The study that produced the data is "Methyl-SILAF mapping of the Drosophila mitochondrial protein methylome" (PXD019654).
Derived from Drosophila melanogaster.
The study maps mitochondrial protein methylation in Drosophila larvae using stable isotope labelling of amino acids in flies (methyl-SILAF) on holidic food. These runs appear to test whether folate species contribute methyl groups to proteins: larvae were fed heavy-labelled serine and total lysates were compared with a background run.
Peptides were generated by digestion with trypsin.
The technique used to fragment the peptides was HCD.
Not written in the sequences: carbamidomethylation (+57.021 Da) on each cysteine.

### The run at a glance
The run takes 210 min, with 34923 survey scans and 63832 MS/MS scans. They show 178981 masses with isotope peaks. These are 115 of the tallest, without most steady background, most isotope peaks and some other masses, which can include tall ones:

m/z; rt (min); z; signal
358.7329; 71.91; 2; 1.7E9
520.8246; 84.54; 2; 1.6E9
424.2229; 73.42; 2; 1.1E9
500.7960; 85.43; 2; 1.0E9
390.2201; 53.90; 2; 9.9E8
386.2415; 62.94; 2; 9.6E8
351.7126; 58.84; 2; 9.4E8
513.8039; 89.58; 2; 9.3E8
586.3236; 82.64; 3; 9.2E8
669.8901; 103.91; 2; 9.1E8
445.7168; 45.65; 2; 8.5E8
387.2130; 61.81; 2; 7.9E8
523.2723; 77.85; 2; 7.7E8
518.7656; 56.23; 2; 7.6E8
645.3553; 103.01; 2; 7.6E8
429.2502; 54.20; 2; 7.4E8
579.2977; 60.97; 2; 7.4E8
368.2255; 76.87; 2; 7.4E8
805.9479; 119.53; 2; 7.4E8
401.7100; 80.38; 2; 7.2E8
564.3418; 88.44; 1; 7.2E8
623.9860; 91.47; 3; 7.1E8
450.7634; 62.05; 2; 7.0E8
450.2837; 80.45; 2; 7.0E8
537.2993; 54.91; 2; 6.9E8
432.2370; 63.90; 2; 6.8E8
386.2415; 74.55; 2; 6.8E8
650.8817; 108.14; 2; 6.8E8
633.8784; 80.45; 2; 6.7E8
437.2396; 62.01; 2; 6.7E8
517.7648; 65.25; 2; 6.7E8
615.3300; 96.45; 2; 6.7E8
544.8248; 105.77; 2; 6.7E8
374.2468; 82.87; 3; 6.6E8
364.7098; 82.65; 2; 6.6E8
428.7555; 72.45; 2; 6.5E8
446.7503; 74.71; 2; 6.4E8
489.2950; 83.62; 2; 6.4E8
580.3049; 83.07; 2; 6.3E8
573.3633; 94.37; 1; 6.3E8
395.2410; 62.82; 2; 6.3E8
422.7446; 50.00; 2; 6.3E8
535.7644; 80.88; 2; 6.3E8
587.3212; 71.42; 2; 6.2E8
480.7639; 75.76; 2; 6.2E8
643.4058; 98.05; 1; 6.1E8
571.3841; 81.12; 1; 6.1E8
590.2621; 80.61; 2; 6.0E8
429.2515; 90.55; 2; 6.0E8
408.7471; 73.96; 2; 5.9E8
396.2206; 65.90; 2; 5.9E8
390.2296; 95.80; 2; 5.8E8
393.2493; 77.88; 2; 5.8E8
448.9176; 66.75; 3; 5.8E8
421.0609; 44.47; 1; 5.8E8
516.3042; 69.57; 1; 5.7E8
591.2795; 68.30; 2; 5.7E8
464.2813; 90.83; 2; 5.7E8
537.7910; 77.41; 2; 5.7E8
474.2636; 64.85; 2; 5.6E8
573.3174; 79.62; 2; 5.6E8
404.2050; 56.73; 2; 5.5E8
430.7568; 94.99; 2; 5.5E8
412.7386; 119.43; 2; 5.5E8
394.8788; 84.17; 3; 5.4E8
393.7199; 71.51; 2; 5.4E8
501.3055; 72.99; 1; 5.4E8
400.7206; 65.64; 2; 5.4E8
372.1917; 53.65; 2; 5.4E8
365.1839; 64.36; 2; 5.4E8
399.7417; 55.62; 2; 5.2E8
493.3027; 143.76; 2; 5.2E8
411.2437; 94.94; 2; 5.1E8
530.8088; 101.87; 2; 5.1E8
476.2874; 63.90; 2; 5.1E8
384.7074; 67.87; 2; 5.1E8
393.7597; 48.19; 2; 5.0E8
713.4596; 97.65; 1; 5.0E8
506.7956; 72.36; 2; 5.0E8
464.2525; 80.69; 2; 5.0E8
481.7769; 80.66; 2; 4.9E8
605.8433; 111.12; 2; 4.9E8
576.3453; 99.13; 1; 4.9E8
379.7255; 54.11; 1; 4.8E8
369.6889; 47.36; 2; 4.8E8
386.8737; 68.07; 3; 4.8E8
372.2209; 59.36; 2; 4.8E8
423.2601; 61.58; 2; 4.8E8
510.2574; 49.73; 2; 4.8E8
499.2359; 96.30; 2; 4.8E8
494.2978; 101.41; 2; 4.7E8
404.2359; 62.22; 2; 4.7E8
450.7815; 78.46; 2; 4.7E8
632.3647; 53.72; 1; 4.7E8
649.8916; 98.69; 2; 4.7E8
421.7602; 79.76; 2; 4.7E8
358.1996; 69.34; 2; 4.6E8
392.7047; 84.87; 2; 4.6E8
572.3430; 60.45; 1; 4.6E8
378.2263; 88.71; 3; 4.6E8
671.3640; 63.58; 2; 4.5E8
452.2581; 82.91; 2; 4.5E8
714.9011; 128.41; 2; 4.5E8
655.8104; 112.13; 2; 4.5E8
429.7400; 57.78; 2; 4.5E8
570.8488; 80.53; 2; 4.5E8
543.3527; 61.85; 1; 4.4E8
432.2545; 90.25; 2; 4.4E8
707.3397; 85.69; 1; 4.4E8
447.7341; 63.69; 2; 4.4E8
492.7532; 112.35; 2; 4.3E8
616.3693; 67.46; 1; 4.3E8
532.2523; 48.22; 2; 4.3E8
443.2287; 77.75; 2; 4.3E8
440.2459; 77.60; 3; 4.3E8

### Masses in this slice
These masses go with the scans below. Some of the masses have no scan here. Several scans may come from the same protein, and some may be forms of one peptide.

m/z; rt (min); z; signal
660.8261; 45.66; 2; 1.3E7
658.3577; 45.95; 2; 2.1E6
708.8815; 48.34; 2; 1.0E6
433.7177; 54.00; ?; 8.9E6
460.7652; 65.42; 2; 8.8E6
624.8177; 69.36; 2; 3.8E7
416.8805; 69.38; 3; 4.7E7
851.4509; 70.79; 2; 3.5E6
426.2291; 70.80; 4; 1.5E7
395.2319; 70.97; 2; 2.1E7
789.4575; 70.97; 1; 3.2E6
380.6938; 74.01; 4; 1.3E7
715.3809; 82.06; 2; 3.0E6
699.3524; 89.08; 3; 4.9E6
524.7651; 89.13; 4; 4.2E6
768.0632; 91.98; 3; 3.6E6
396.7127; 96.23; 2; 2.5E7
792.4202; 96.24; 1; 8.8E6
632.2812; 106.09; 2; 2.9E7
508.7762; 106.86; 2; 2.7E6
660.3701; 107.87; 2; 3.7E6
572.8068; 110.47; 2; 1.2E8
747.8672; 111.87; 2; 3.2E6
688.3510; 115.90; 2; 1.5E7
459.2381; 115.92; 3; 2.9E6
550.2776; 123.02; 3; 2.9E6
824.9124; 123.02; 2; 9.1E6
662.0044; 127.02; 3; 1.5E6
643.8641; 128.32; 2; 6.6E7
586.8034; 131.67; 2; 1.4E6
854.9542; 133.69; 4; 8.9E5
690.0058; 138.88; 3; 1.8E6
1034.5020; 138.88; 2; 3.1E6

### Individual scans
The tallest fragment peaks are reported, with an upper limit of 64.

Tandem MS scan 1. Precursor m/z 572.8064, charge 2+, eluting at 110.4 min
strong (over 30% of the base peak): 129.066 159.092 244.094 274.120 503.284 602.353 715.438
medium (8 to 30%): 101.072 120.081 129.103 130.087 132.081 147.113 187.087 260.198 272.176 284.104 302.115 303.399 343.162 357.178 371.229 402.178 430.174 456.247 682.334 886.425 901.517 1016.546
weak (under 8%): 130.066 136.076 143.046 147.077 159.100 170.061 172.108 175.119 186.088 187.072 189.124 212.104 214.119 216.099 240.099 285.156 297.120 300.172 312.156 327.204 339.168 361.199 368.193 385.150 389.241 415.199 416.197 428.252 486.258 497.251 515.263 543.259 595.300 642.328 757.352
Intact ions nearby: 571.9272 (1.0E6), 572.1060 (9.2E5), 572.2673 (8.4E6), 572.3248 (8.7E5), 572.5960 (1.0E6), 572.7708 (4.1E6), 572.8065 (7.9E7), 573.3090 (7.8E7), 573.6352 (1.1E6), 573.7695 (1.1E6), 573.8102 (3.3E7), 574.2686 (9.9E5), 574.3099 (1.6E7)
Call: GADWIVNEIK
Estimated probability: 99%
Peak identities:
* 147.113 = y1
* 260.198 = y2
* 389.241 = y3
* 503.284 = y4
* 602.353 = y5
* 715.438 = y6
* 901.517 = y7
* 1016.546 = y8
* 129.066 = b2
* 244.094 = b3
* 430.174 = b4
* 543.259 = b5
* 642.328 = b6
* 129.103 = y1-H2O
* 130.087 = y1-NH3
* 371.229 = y3-H2O
* 486.258 = y4-NH3
* 101.072 = a2
* 216.099 = a3
* 402.178 = a4
* 515.263 = a5
* 187.072 = int(AD)
* 214.119 = int(VN)
* 272.176 = int(WI-CO)
* 274.120 = int(DW-CO)
* 300.172 = int(WI)
* 302.115 = int(DW)
* 327.204 = int(IVN)
* 339.168 = int(NEI-H2O)
* 343.162 = int(VNE)
* 357.178 = int(NEI)
* 415.199 = int(DWI)
* 456.247 = int(IVNE)
* 159.092 = immonium W

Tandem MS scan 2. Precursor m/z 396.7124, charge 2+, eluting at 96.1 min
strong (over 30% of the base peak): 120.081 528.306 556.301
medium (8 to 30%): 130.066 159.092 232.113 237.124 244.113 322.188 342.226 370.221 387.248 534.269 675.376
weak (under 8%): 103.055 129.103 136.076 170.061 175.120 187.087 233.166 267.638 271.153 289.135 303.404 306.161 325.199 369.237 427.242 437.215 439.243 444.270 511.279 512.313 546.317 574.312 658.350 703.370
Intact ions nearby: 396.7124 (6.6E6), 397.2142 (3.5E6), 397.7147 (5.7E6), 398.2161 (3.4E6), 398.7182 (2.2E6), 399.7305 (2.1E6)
Call: RGGVWFA
Estimated probability: 90%
Peak identities:
* 237.124 = y2
* 271.153 = b3
* 370.221 = b4
* 556.301 = b5
* 703.370 = b6
* 342.226 = a4
* 528.306 = a5
* 675.376 = a6
* 120.081 = immonium F
* 159.092 = immonium W

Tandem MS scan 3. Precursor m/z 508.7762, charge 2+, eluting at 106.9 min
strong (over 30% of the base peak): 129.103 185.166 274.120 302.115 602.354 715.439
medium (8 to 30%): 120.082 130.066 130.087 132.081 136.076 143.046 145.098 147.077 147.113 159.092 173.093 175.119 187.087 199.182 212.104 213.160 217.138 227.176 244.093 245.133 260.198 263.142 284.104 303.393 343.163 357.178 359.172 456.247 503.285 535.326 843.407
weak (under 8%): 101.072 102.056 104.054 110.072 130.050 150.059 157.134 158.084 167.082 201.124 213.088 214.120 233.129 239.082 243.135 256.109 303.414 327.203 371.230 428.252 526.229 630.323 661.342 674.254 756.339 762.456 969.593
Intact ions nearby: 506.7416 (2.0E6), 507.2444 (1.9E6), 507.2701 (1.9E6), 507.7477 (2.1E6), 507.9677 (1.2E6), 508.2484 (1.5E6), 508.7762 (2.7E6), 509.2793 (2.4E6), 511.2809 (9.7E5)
Relative to scan 1, this peptide measures about 128.06 Da lighter. Recurring here: that scan's y1, y2, y4, y5 and y6. Shifted by that mass: that scan's b4 to 302.115 (b2 here).
Call: DWIVNEIK
Estimated probability: 99%
Peak identities:
* 147.113 = y1
* 260.198 = y2
* 503.285 = y4
* 602.354 = y5
* 715.439 = y6
* 302.115 = b2
* 129.103 = y1-H2O
* 130.087 = y1-NH3
* 371.230 = y3-H2O
* 284.104 = b2-H2O
* 274.120 = a2
* 327.203 = int(IVN)
* 343.163 = int(VNE)
* 357.178 = int(NEI)
* 456.247 = int(IVNE)
* 102.056 = immonium E
* 159.092 = immonium W

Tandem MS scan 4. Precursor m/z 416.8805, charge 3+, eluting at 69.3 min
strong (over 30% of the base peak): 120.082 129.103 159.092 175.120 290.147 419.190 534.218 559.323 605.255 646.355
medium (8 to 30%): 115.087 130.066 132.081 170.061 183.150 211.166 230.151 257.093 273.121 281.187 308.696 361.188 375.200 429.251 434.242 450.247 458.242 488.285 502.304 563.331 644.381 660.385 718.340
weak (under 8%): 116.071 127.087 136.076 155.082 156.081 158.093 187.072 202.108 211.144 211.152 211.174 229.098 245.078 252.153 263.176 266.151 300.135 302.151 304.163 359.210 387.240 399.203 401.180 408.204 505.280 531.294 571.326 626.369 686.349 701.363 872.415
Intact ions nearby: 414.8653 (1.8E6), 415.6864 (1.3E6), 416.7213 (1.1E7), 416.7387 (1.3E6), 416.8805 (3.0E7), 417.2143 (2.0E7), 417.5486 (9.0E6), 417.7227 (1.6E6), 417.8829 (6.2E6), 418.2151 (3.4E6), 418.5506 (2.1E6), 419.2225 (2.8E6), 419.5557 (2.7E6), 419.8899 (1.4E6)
Call: TKFGPLADEDR
Estimated probability: 99%
Peak identities:
* 175.120 = y1
* 290.147 = y2
* 419.190 = y3
* 534.218 = y4
* 605.255 = y5
* 718.340 = y6
* 408.204 = y7++
* 872.415 = y8
* 230.151 = b2
* 434.242 = b4
* 531.294 = b5
* 266.151 = b5++
* 644.381 = b6
* 158.093 = y1-NH3
* 273.121 = y2-NH3
* 401.180 = y3-H2O
* 359.210 = b3-H2O
* 626.369 = b6-H2O
* 127.087 = int(GP-CO)
* 155.082 = int(GP)
* 183.150 = int(PL-CO)
* 187.072 = int(AD)
* 211.144 = int(PL)
* 245.078 = int(DE)
* 302.151 = int(FGP)
* 120.082 = immonium F

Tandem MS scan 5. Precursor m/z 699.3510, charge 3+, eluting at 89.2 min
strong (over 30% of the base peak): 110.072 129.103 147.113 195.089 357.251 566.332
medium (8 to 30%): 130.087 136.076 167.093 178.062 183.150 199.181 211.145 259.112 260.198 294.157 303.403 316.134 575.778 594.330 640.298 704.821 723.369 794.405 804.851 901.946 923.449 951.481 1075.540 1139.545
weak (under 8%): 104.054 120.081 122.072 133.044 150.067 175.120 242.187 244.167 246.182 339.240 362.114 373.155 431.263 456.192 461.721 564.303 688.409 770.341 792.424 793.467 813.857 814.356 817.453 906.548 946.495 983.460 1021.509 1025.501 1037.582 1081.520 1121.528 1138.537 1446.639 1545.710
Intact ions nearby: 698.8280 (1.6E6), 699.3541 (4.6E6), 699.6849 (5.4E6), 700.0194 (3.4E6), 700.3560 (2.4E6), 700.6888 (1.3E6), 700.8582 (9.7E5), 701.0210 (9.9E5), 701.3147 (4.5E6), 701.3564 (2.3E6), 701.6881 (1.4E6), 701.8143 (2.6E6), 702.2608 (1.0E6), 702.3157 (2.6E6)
Call: GHVNRPCTVEEEMSIPLK
Estimated probability: 99%
Peak identities:
* 147.113 = y1
* 260.198 = y2
* 357.251 = y3
* 688.409 = y6
* 817.453 = y7
* 946.495 = y8
* 1075.540 = y9
* 901.946 = y15++
* 951.481 = y16++
* 195.089 = b2
* 294.157 = b3
* 564.303 = b5
* 461.721 = b8++
* 1021.509 = b9
* 575.778 = b10++
* 640.298 = b11++
* 704.821 = b12++
* 770.341 = b13++
* 813.857 = b14++
* 129.103 = y1-H2O
* 130.087 = y1-NH3
* 242.187 = y2-H2O
* 339.240 = y3-H2O
* 804.851 = b14-H2O++
* 167.093 = a2
* 183.150 = int(IP-CO)
* 211.145 = int(IP)
* 104.054 = immonium M
* 110.072 = immonium H
* 133.044 = immonium C(cam)
* 814.356 = b14++ iso1

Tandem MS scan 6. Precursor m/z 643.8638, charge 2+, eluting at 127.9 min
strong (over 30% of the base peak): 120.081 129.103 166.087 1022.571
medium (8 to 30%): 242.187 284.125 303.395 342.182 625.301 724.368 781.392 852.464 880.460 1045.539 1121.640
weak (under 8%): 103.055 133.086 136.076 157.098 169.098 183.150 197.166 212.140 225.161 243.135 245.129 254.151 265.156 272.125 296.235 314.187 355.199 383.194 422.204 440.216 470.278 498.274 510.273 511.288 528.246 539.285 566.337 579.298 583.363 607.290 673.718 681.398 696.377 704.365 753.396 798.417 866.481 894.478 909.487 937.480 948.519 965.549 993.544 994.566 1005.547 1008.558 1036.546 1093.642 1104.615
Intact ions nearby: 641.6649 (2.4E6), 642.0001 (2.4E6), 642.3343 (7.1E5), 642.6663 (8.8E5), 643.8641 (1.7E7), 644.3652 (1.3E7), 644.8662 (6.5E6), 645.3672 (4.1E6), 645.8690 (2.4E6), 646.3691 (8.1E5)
Call: LKPPFPADVGVF
Estimated probability: 98%
Peak identities:
* 166.087 = y1
* 265.156 = y2
* 704.365 = y7
* 1045.539 = y10
* 242.187 = b2
* 583.363 = b5
* 866.481 = b8
* 965.549 = b9
* 1022.571 = b10
* 1121.640 = b11
* 225.161 = b2-NH3
* 566.337 = b5-NH3
* 948.519 = b9-NH3
* 1005.547 = b10-NH3
* 1104.615 = b11-NH3
* 1093.642 = a11
* 129.103 = int(VG-CO)
* 157.098 = int(VG)
* 169.098 = int(PA)
* 245.129 = int(PF)
* 272.125 = int(DVG)
* 284.125 = int(PAD)
* 342.182 = int(PPF)
* 383.194 = int(PADV)
* 440.216 = int(PADVG)
* 470.278 = int(KPPF)
* 510.273 = int(PPFPA)
* 528.246 = int(PFPAD)
* 539.285 = int(PADVGV)
* 625.301 = int(PPFPAD)
* 120.081 = immonium F

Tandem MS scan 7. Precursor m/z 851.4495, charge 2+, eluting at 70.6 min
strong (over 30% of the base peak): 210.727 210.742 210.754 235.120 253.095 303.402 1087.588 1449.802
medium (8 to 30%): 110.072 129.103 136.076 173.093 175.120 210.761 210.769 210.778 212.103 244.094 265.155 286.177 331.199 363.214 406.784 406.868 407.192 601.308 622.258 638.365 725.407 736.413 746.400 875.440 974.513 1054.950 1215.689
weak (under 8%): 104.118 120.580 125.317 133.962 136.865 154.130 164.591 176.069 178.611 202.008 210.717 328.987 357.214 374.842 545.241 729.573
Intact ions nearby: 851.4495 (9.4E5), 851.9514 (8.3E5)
Call: HDPHKLVEGCLIAGR
Estimated probability: 99%
Peak identities:
* 175.120 = y1
* 746.400 = y7
* 875.440 = y8
* 974.513 = y9
* 1087.588 = y10
* 1215.689 = y11
* 1449.802 = y13
* 725.407 = y13++
* 253.095 = b2
* 363.214 = int(PHK)
* 110.072 = immonium H

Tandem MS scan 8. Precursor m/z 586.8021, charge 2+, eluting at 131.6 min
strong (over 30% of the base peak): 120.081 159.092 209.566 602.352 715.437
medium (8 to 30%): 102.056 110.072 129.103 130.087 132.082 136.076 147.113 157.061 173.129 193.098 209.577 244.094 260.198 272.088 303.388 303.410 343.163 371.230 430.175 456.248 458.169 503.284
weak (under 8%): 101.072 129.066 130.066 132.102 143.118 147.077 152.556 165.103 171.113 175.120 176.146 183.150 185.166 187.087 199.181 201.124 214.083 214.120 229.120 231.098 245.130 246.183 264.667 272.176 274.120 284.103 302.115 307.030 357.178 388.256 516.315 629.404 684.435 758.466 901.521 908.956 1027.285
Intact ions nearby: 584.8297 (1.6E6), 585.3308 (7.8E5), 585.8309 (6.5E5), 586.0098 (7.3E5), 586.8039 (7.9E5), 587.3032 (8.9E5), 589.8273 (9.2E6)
Against scan 1, this peptide measures about 27.99 Da heavier. The peaks in common include that scan's y1, y2, y4, y5, y6 and y7. Shifted by that mass: that scan's b2 to 157.061, b3 to 272.088, b4 to 458.169.
Call: [Formyl]-GADWIVNEIK
Estimated probability: 85%
Next best: anything else 15%
Peak identities:
* 147.113 = y1
* 260.198 = y2
* 503.284 = y4
* 602.352 = y5
* 715.437 = y6
* 901.521 = y7
* 157.061 = b2
* 272.088 = b3
* 458.169 = b4
* 129.103 = y1-H2O
* 130.087 = y1-NH3
* 371.230 = y3-H2O
* 129.066 = a2
* 244.094 = a3
* 430.175 = a4
* 343.163 = int(VNE)
* 357.178 = int(NEI)
* 456.248 = int(IVNE)
* 102.056 = immonium E
* 159.092 = immonium W

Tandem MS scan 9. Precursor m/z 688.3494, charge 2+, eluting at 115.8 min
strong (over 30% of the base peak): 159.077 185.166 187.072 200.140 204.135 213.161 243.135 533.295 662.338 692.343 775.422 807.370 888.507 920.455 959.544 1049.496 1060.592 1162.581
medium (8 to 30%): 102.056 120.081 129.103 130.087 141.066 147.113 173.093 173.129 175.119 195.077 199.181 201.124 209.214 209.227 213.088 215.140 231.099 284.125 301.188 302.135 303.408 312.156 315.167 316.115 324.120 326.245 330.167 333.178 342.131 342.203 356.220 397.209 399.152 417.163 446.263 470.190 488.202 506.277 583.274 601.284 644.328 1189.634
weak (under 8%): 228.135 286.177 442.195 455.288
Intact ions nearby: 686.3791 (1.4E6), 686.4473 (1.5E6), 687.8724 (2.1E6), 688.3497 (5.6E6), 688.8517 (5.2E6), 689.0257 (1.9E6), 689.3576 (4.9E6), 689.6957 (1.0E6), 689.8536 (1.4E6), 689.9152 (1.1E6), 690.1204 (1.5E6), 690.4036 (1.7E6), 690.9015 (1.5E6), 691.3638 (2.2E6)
Call: GEETALIESLEGK
Estimated probability: 90%
Peak identities:
* 147.113 = y1
* 204.135 = y2
* 333.178 = y3
* 446.263 = y4
* 533.295 = y5
* 662.338 = y6
* 775.422 = y7
* 888.507 = y8
* 959.544 = y9
* 1060.592 = y10
* 1189.634 = y11
* 187.072 = b2
* 316.115 = b3
* 417.163 = b4
* 488.202 = b5
* 601.284 = b6
* 129.103 = y1-H2O
* 130.087 = y1-NH3
* 315.167 = y3-H2O
* 644.328 = y6-H2O
* 399.152 = b4-H2O
* 470.190 = b5-H2O
* 583.274 = b6-H2O
* 159.077 = a2
* 173.093 = int(TA)
* 173.129 = int(SL-CO)
* 201.124 = int(SL)
* 213.088 = int(ET-H2O)
* 215.140 = int(IE-CO)
* 231.099 = int(ET)
* 243.135 = int(IE)
* 284.125 = int(ETA-H2O)
* 286.177 = int(TAL)
* 302.135 = int(ETA)
* 312.156 = int(IES-H2O)
* 330.167 = int(IES)
* 356.220 = int(LIE)
* 102.056 = immonium E

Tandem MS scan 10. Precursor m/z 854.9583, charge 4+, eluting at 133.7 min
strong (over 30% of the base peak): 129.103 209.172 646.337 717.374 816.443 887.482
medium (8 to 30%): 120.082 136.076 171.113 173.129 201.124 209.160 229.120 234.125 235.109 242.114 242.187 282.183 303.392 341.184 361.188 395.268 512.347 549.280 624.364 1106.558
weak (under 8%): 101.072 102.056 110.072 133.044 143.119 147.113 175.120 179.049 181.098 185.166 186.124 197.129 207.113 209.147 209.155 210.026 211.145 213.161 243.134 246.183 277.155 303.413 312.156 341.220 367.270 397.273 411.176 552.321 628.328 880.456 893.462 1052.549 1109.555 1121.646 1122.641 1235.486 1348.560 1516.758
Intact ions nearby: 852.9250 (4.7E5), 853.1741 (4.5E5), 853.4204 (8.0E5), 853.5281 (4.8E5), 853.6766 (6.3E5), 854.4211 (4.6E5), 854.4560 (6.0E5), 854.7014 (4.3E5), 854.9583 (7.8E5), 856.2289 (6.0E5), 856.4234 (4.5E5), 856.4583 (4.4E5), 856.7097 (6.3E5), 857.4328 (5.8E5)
Call: LKPPFPADVGVFGCPTTVTNVETVAVAPTICR as its M+3 isotope
Estimated probability: 85%
Next best: LKPPFPADVGVFGCPTTVTN[Deamidated]VETVAVAPTICR as its M+2 isotope 5%
The 1 Da shift has two readings: isotope or deamidation.
Peak identities, assuming the first:
* 175.120 = y1
* 549.280 = y4
* 646.337 = y5
* 717.374 = y6
* 816.443 = y7
* 887.482 = y8
* 242.187 = b2
* 1121.646 = b11
* 628.328 = y5-H2O
* 552.321 = b11-H2O++
* 341.220 = int(VAVA)
* 361.188 = int(GVFG)
* 102.056 = immonium E
* 120.082 = immonium F
* 133.044 = immonium C(cam)
* 1122.641 = b11 iso1

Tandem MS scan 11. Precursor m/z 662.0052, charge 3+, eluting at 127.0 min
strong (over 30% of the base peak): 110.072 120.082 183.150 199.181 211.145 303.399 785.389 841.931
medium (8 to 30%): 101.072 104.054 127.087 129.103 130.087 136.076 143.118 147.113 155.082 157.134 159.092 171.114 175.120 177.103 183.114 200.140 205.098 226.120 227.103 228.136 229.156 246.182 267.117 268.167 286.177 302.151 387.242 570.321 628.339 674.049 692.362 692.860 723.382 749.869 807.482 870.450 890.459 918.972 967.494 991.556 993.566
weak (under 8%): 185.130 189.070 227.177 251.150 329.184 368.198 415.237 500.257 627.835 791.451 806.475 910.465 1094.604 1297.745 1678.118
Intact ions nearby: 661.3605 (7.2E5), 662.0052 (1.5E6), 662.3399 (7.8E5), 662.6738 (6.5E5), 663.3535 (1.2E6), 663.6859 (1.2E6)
Call: FGPLADEDRIFTNLYGR
Estimated probability: 99%
Peak identities:
* 175.120 = y1
* 723.382 = y6
* 870.450 = y7
* 570.321 = y9++
* 627.835 = y10++
* 692.362 = y11++
* 749.869 = y12++
* 785.389 = y13++
* 841.931 = y14++
* 890.459 = y15++
* 918.972 = y16++
* 205.098 = b2
* 302.151 = b3
* 415.237 = b4
* 177.103 = a2
* 387.242 = a4
* 268.167 = int(GPL)
* 329.184 = int(TNL)
* 120.082 = immonium F
* 136.076 = immonium Y
* 628.339 = y10++ iso1
* 692.860 = y11++ iso1

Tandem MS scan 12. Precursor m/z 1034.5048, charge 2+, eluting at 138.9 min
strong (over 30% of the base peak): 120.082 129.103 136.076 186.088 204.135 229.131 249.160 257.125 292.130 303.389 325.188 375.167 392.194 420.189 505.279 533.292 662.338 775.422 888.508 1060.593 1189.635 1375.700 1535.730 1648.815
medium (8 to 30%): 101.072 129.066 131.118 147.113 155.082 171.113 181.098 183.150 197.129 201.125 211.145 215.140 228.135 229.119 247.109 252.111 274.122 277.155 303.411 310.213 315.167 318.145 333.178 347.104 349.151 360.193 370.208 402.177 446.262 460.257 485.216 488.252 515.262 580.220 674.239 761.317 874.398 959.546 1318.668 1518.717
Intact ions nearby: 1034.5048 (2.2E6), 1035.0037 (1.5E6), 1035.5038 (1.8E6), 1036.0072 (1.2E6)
Against scan 9, this peptide measures about 692.31 Da heavier. Recurring here: that scan's y4, y5, y6, y7, y8, y9, y10 and y11.
Call: GAGAYICGEETALIESLEGK
Estimated probability: 99%
Peak identities:
* 147.113 = y1
* 204.135 = y2
* 333.178 = y3
* 446.262 = y4
* 533.292 = y5
* 662.338 = y6
* 775.422 = y7
* 888.508 = y8
* 959.546 = y9
* 1060.593 = y10
* 1189.635 = y11
* 1318.668 = y12
* 1375.700 = y13
* 1648.815 = y15
* 129.066 = b2
* 186.088 = b3
* 257.125 = b4
* 420.189 = b5
* 129.103 = y1-H2O
* 315.167 = y3-H2O
* 1518.717 = y14-NH3
* 402.177 = b5-H2O
* 515.262 = b6-H2O
* 101.072 = a2
* 229.131 = a4
* 392.194 = a5
* 201.125 = int(SL)
* 249.160 = int(YI-CO)
* 274.122 = int(IC)
* 277.155 = int(YI)
* 292.130 = int(GAY)
* 347.104 = int(CGE)
* 136.076 = immonium Y

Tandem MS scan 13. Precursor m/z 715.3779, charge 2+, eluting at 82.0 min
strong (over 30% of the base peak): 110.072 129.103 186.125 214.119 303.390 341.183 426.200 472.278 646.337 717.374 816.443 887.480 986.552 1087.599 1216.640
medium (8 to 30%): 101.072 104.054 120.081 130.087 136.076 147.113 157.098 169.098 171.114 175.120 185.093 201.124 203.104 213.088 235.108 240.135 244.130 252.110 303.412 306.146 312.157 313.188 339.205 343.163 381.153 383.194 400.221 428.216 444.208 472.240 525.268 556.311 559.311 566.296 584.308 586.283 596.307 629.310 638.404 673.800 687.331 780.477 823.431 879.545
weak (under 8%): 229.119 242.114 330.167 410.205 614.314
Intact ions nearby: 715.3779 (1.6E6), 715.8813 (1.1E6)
Call: NVETVAVAPTICR
Estimated probability: 99%
Peak identities:
* 175.120 = y1
* 646.337 = y5
* 717.374 = y6
* 816.443 = y7
* 887.480 = y8
* 986.552 = y9
* 1087.599 = y10
* 1216.640 = y11
* 214.119 = b2
* 343.163 = b3
* 444.208 = b4
* 614.314 = b6
* 629.310 = y5-NH3
* 426.200 = b4-H2O
* 525.268 = b5-H2O
* 596.307 = b6-H2O
* 186.125 = a2
* 169.098 = int(AP)
* 171.114 = int(VA)
* 201.124 = int(TV)
* 229.119 = int(VE)
* 312.157 = int(VET-H2O)
* 330.167 = int(VET)
* 339.205 = int(AVAP)

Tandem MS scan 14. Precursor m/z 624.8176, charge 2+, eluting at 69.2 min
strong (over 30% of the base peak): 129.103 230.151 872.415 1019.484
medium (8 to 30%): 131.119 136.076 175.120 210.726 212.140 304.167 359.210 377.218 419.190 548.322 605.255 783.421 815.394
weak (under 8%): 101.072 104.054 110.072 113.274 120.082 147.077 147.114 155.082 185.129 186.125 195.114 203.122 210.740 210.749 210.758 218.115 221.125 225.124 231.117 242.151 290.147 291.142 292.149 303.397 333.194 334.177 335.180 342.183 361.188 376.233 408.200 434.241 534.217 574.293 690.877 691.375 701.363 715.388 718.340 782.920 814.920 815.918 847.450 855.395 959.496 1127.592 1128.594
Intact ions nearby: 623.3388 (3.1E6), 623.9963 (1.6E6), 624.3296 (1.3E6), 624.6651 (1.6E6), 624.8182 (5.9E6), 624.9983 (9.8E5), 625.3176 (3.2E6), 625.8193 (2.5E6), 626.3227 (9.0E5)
The same neutral mass as scan 4, in a different charge state and at about the same time. The peaks in common include that scan's y1, y2, y3, y4, y5, y6, y7++ and y8.
Call: TKFGPLADEDR
Estimated probability: 99%
Peak identities:
* 175.120 = y1
* 290.147 = y2
* 419.190 = y3
* 534.217 = y4
* 605.255 = y5
* 718.340 = y6
* 815.394 = y7
* 408.200 = y7++
* 872.415 = y8
* 1019.484 = y9
* 574.293 = y10++
* 230.151 = b2
* 377.218 = b3
* 434.241 = b4
* 855.395 = y8-NH3
* 212.140 = b2-H2O
* 359.210 = b3-H2O
* 155.082 = int(GP)
* 185.129 = int(LA)
* 333.194 = int(KFG)
* 120.082 = immonium F

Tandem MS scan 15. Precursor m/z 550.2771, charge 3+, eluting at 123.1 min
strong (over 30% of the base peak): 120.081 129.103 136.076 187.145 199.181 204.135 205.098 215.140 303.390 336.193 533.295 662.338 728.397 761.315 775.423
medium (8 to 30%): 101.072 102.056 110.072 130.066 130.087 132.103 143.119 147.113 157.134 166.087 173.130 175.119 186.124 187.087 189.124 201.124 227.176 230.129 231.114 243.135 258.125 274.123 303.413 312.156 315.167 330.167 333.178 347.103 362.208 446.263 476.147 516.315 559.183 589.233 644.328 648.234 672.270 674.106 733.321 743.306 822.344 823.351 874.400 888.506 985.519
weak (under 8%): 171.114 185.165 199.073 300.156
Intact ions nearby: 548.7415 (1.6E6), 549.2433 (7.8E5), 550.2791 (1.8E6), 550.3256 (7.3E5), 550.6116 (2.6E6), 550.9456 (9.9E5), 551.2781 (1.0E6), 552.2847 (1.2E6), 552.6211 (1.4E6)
Compared with scan 9, this peptide measures about 273.13 Da heavier. Shared peaks include that scan's y1, y2, y3, y4, y5, y6, y7 and y8. Shifted by that mass: that scan's b3 to 589.233 (b5 here), b5 to 761.315 (b7 here), b6 to 874.400 (b8 here).
Call: ICGEETALIESLEGK
Estimated probability: 99%
Peak identities:
* 147.113 = y1
* 204.135 = y2
* 333.178 = y3
* 446.263 = y4
* 533.295 = y5
* 662.338 = y6
* 775.423 = y7
* 888.506 = y8
* 274.123 = b2
* 589.233 = b5
* 761.315 = b7
* 874.400 = b8
* 129.103 = y1-H2O
* 130.087 = y1-NH3
* 186.124 = y2-H2O
* 315.167 = y3-H2O
* 644.328 = y6-H2O
* 672.270 = b6-H2O
* 743.306 = b7-H2O
* 733.321 = a7
* 300.156 = int(LEG)
* 312.156 = int(IES-H2O)
* 330.167 = int(IES)
* 347.103 = int(CGE)
* 476.147 = int(CGEE)
* 102.056 = immonium E

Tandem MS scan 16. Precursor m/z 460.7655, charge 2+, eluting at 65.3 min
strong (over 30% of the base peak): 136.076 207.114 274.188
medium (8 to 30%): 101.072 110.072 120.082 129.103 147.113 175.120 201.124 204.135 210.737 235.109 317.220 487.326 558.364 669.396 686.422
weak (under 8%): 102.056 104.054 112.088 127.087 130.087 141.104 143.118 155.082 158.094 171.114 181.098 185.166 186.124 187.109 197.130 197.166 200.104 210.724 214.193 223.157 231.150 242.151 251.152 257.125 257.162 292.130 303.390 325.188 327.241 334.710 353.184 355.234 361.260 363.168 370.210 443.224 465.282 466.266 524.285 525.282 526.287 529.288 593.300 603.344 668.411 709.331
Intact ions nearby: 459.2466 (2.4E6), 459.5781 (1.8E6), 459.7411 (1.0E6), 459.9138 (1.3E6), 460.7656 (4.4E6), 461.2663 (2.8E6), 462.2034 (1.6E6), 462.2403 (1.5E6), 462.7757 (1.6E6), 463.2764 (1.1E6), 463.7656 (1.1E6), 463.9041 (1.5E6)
Call: AYQAGLIGK
Estimated probability: 99%
Peak identities:
* 147.113 = y1
* 204.135 = y2
* 317.220 = y3
* 487.326 = y5
* 558.364 = y6
* 686.422 = y7
* 235.109 = b2
* 363.168 = b3
* 129.103 = y1-H2O
* 130.087 = y1-NH3
* 186.124 = y2-H2O
* 187.109 = y2-NH3
* 669.396 = y7-NH3
* 207.114 = a2
* 143.118 = int(GL-CO)
* 171.114 = int(GL)
* 200.104 = int(QA)
* 242.151 = int(AGL)
* 257.125 = int(QAG)
* 292.130 = int(YQ)
* 355.234 = int(AGLI)
* 370.210 = int(QAGL)
* 101.072 = immonium Q
* 136.076 = immonium Y

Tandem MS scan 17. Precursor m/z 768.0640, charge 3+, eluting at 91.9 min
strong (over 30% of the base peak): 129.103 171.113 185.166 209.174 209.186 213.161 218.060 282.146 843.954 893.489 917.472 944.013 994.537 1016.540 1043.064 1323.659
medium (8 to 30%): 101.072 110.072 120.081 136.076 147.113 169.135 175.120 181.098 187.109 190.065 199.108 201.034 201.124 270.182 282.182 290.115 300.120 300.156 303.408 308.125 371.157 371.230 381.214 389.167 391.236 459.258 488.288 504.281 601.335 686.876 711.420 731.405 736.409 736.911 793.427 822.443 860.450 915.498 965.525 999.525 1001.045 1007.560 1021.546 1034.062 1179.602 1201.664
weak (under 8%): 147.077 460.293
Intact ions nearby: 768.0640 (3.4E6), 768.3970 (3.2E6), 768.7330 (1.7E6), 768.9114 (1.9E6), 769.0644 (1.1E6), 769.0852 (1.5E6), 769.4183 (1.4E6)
Call: GCPTTVTNVETVAVAPTICRR
Estimated probability: 90%
Peak identities:
* 175.120 = y1
* 686.876 = y12++
* 736.409 = y13++
* 793.427 = y14++
* 843.954 = y15++
* 893.489 = y16++
* 944.013 = y17++
* 994.537 = y18++
* 1043.064 = y19++
* 218.060 = b2
* 1034.062 = y19-H2O++
* 190.065 = a2
* 270.182 = int(VAV)
* 282.146 = int(PTT-H2O)
* 300.156 = int(PTT)
* 371.230 = int(TVAV)
* 736.911 = y13++ iso1

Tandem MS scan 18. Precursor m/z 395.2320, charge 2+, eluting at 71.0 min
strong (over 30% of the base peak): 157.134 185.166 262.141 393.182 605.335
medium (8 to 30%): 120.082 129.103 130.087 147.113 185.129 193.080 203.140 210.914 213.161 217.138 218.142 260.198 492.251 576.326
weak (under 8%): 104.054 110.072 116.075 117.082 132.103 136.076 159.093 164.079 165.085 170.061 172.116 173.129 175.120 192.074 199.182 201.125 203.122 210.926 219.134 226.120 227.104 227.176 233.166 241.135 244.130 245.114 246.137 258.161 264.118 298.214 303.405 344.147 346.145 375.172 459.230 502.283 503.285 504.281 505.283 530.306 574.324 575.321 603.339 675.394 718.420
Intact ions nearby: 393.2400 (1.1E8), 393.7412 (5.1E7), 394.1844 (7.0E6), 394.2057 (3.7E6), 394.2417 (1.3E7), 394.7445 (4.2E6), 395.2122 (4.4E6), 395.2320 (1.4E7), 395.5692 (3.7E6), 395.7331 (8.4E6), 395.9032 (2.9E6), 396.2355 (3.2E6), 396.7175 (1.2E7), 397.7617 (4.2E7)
Call: AIIVMDK
Estimated probability: 99%
Peak identities:
* 147.113 = y1
* 262.141 = y2
* 393.182 = y3
* 492.251 = y4
* 605.335 = y5
* 718.420 = y6
* 185.129 = b2
* 298.214 = b3
* 129.103 = y1-H2O
* 130.087 = y1-NH3
* 244.130 = y2-H2O
* 245.114 = y2-NH3
* 375.172 = y3-H2O
* 157.134 = a2
* 185.166 = int(IV-CO)
* 199.182 = int(II-CO)
* 213.161 = int(IV)
* 227.176 = int(II)
* 346.145 = int(VMD)
* 459.230 = int(IVMD)
* 104.054 = immonium M

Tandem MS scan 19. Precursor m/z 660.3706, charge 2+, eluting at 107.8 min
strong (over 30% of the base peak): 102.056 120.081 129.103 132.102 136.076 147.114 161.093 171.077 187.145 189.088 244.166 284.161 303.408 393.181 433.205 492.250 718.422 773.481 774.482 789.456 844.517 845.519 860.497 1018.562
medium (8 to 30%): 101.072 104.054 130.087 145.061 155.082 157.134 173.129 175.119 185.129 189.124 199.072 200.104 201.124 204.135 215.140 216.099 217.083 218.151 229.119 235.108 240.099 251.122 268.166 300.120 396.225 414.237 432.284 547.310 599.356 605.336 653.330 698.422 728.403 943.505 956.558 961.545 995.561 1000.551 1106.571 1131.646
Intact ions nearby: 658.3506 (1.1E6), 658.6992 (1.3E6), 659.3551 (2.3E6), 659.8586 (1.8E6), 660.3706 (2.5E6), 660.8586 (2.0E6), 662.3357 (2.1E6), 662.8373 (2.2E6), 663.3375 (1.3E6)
Compared with scan 18, the neutral mass is about 530.28 Da heavier. Recurring here: scan 18's y1, y3, y4, y5 and y6.
Call: TSLGTAAIIVMDK
Estimated probability: 99%
Peak identities:
* 147.114 = y1
* 393.181 = y3
* 492.250 = y4
* 605.336 = y5
* 718.422 = y6
* 789.456 = y7
* 860.497 = y8
* 961.545 = y9
* 1018.562 = y10
* 1131.646 = y11
* 189.088 = b2
* 129.103 = y1-H2O
* 130.087 = y1-NH3
* 1000.551 = y10-H2O
* 171.077 = b2-H2O
* 284.161 = b3-H2O
* 161.093 = a2
* 104.054 = immonium M

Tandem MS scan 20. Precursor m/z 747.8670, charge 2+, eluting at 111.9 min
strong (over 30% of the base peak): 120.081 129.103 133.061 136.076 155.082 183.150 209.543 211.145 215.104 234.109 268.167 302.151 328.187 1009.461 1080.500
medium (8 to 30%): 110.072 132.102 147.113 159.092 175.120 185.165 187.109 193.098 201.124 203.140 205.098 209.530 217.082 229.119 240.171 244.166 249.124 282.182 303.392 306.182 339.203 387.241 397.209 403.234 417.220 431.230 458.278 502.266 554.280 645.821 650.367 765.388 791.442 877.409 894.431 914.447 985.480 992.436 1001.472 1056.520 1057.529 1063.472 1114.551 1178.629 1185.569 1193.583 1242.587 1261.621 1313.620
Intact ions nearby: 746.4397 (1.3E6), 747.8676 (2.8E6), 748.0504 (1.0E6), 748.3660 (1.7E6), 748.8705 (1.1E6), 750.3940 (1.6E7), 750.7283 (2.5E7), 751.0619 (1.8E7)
Relative to scan 11, this peptide measures about 489.27 Da lighter. Recurring here: scan 11's b2 and b3. Shifted by that mass, divided by the ion's charge: scan 11's y6 to 234.109 (y2 here), y15++ to 645.821 (y11++ here).
Call: FGPLADEDRIFTN
Estimated probability: 99%
Peak identities:
* 133.061 = y1
* 234.109 = y2
* 650.367 = y5
* 765.388 = y6
* 894.431 = y7
* 1009.461 = y8
* 1080.500 = y9
* 1193.583 = y10
* 645.821 = y11++
* 205.098 = b2
* 302.151 = b3
* 1001.472 = b9
* 1114.551 = b10
* 1261.621 = b11
* 217.082 = y2-NH3
* 877.409 = y7-NH3
* 992.436 = y8-NH3
* 1063.472 = y9-NH3
* 268.167 = int(GPL)
* 282.182 = int(PLA)
* 339.203 = int(GPLA)
* 397.209 = int(PLAD)
* 120.081 = immonium F

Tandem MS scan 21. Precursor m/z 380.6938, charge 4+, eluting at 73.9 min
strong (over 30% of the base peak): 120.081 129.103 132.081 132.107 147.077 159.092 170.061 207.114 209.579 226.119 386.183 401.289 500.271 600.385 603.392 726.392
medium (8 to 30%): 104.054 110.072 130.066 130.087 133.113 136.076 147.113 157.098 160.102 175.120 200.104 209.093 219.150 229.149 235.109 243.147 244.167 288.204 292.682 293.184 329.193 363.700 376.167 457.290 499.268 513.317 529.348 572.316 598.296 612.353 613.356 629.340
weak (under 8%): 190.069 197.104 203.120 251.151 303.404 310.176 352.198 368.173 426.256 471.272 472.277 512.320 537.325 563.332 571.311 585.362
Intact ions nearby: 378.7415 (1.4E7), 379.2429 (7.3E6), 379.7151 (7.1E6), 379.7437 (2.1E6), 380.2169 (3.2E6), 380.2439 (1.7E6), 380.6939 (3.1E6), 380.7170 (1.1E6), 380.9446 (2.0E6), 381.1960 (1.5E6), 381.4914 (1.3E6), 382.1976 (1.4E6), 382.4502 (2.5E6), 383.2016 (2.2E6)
Call: WSFMNKPGDGRPK
Estimated probability: 99%
Peak identities:
* 147.113 = y1
* 244.167 = y2
* 457.290 = y4
* 229.149 = y4++
* 572.316 = y5
* 629.340 = y6
* 726.392 = y7
* 363.700 = y7++
* 129.103 = y1-H2O
* 130.087 = y1-NH3
* 104.054 = immonium M
* 120.081 = immonium F
* 159.092 = immonium W

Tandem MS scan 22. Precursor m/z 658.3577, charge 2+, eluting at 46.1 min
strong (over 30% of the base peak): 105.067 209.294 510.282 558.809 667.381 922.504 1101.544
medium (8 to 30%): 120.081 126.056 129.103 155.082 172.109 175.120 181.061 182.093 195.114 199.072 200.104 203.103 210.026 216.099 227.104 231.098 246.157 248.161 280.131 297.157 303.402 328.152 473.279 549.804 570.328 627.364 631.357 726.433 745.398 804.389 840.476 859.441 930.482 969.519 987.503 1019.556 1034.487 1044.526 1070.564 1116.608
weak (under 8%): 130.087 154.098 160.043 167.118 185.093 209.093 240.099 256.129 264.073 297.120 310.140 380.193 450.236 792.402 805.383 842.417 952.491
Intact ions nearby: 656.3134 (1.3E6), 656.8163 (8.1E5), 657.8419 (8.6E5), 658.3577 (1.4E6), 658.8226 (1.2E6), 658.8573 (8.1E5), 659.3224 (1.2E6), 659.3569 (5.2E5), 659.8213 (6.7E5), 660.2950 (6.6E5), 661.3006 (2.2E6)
Call: QAPPPGTPPPQTK
Estimated probability: 99%
Peak identities:
* 248.161 = y2
* 473.279 = y4
* 570.328 = y5
* 667.381 = y6
* 922.504 = y9
* 1019.556 = y10
* 510.282 = y10++
* 1116.608 = y11
* 558.809 = y11++
* 200.104 = b2
* 297.157 = b3
* 129.103 = y1-H2O
* 130.087 = y1-NH3
* 549.804 = y11-H2O++
* 182.093 = b2-H2O
* 280.131 = b3-NH3
* 172.109 = a2
* 256.129 = int(PGT)
* 450.236 = int(PPPGT)

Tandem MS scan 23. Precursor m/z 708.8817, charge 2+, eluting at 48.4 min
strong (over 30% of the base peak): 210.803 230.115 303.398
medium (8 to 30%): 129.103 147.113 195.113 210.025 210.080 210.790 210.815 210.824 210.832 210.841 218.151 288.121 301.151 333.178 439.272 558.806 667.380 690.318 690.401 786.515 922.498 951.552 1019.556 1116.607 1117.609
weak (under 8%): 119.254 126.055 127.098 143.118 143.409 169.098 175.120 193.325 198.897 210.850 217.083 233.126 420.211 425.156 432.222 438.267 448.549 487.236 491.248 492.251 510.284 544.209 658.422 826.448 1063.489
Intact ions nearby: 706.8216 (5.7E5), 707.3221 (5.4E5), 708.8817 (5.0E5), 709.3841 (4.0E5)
Against scan 22, the neutral mass is about 101.05 Da heavier. Shared peaks include that scan's y6, y9, y10, y10++, y11 and y11++. Shifted by that mass: scan 22's b2 to 301.151 (b3 here).
Call: TQAPPPGTPPPQTK
Estimated probability: 90%
Peak identities:
* 147.113 = y1
* 667.380 = y6
* 922.498 = y9
* 1019.556 = y10
* 510.284 = y10++
* 1116.607 = y11
* 558.806 = y11++
* 230.115 = b2
* 301.151 = b3
* 129.103 = y1-H2O
* 1117.609 = y11 iso1

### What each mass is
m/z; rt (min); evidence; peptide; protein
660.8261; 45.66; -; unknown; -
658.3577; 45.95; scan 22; QAPPPGTPPPQTK; ND-51
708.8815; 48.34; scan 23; TQAPPPGTPPPQTK; ND-51
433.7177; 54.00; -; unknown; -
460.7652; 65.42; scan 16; AYQAGLIGK; ND-51
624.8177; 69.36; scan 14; TKFGPLADEDR; ND-51
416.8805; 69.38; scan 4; TKFGPLADEDR; ND-51
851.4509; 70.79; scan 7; HDPHKLVEGCLIAGR; ND-51
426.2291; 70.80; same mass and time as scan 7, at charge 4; HDPHKLVEGCLIAGR; ND-51
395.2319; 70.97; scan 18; AIIVMDK; ND-51
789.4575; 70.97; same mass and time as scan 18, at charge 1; AIIVMDK; ND-51
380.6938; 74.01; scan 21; WSFMNKPGDGRPK; ND-51
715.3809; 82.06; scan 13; NVETVAVAPTICR; ND-51
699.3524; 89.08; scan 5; GHVNRPCTVEEEMSIPLK; ND-51
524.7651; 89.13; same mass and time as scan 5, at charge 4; GHVNRPCTVEEEMSIPLK; ND-51
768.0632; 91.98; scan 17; GCPTTVTNVETVAVAPTICRR; ND-51
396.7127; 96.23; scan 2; RGGVWFA; ND-51
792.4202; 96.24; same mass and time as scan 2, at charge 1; RGGVWFA; ND-51
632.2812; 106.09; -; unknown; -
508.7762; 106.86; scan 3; DWIVNEIK; ND-51
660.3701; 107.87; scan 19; TSLGTAAIIVMDK; ND-51
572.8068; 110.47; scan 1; GADWIVNEIK; ND-51
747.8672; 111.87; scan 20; FGPLADEDRIFTN; ND-51
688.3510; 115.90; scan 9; GEETALIESLEGK; ND-51
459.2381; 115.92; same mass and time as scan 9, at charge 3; GEETALIESLEGK; ND-51
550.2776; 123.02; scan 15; ICGEETALIESLEGK; ND-51
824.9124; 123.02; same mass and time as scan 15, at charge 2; ICGEETALIESLEGK; ND-51
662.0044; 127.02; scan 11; FGPLADEDRIFTNLYGR; ND-51
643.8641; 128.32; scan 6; LKPPFPADVGVF; ND-51
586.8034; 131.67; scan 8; [Formyl]-GADWIVNEIK; ND-51
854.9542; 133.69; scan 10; LKPPFPADVGVFGCPTTVTNVETVAVAPTICR as its M+3 isotope; ND-51
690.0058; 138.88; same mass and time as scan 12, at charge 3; GAGAYICGEETALIESLEGK; ND-51
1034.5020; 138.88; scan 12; GAGAYICGEETALIESLEGK; ND-51

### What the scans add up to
- Scans 1, 2, 3, 4, 5, 6, 7, 8, 9, 10, 11, 12, 13, 14, 15, 16, 17, 18, 19, 20, 21, 22 and 23: 21 peptides of NADH dehydrogenase [ubiquinone] flavoprotein 1, mitochondrial (ND-51, Q9VMI3). These scans cover residues 31-63, 87-96, 114-126, 148-162, 191-199, 215-234, 240-278, 295-312 and 362-374 of its 474 residues.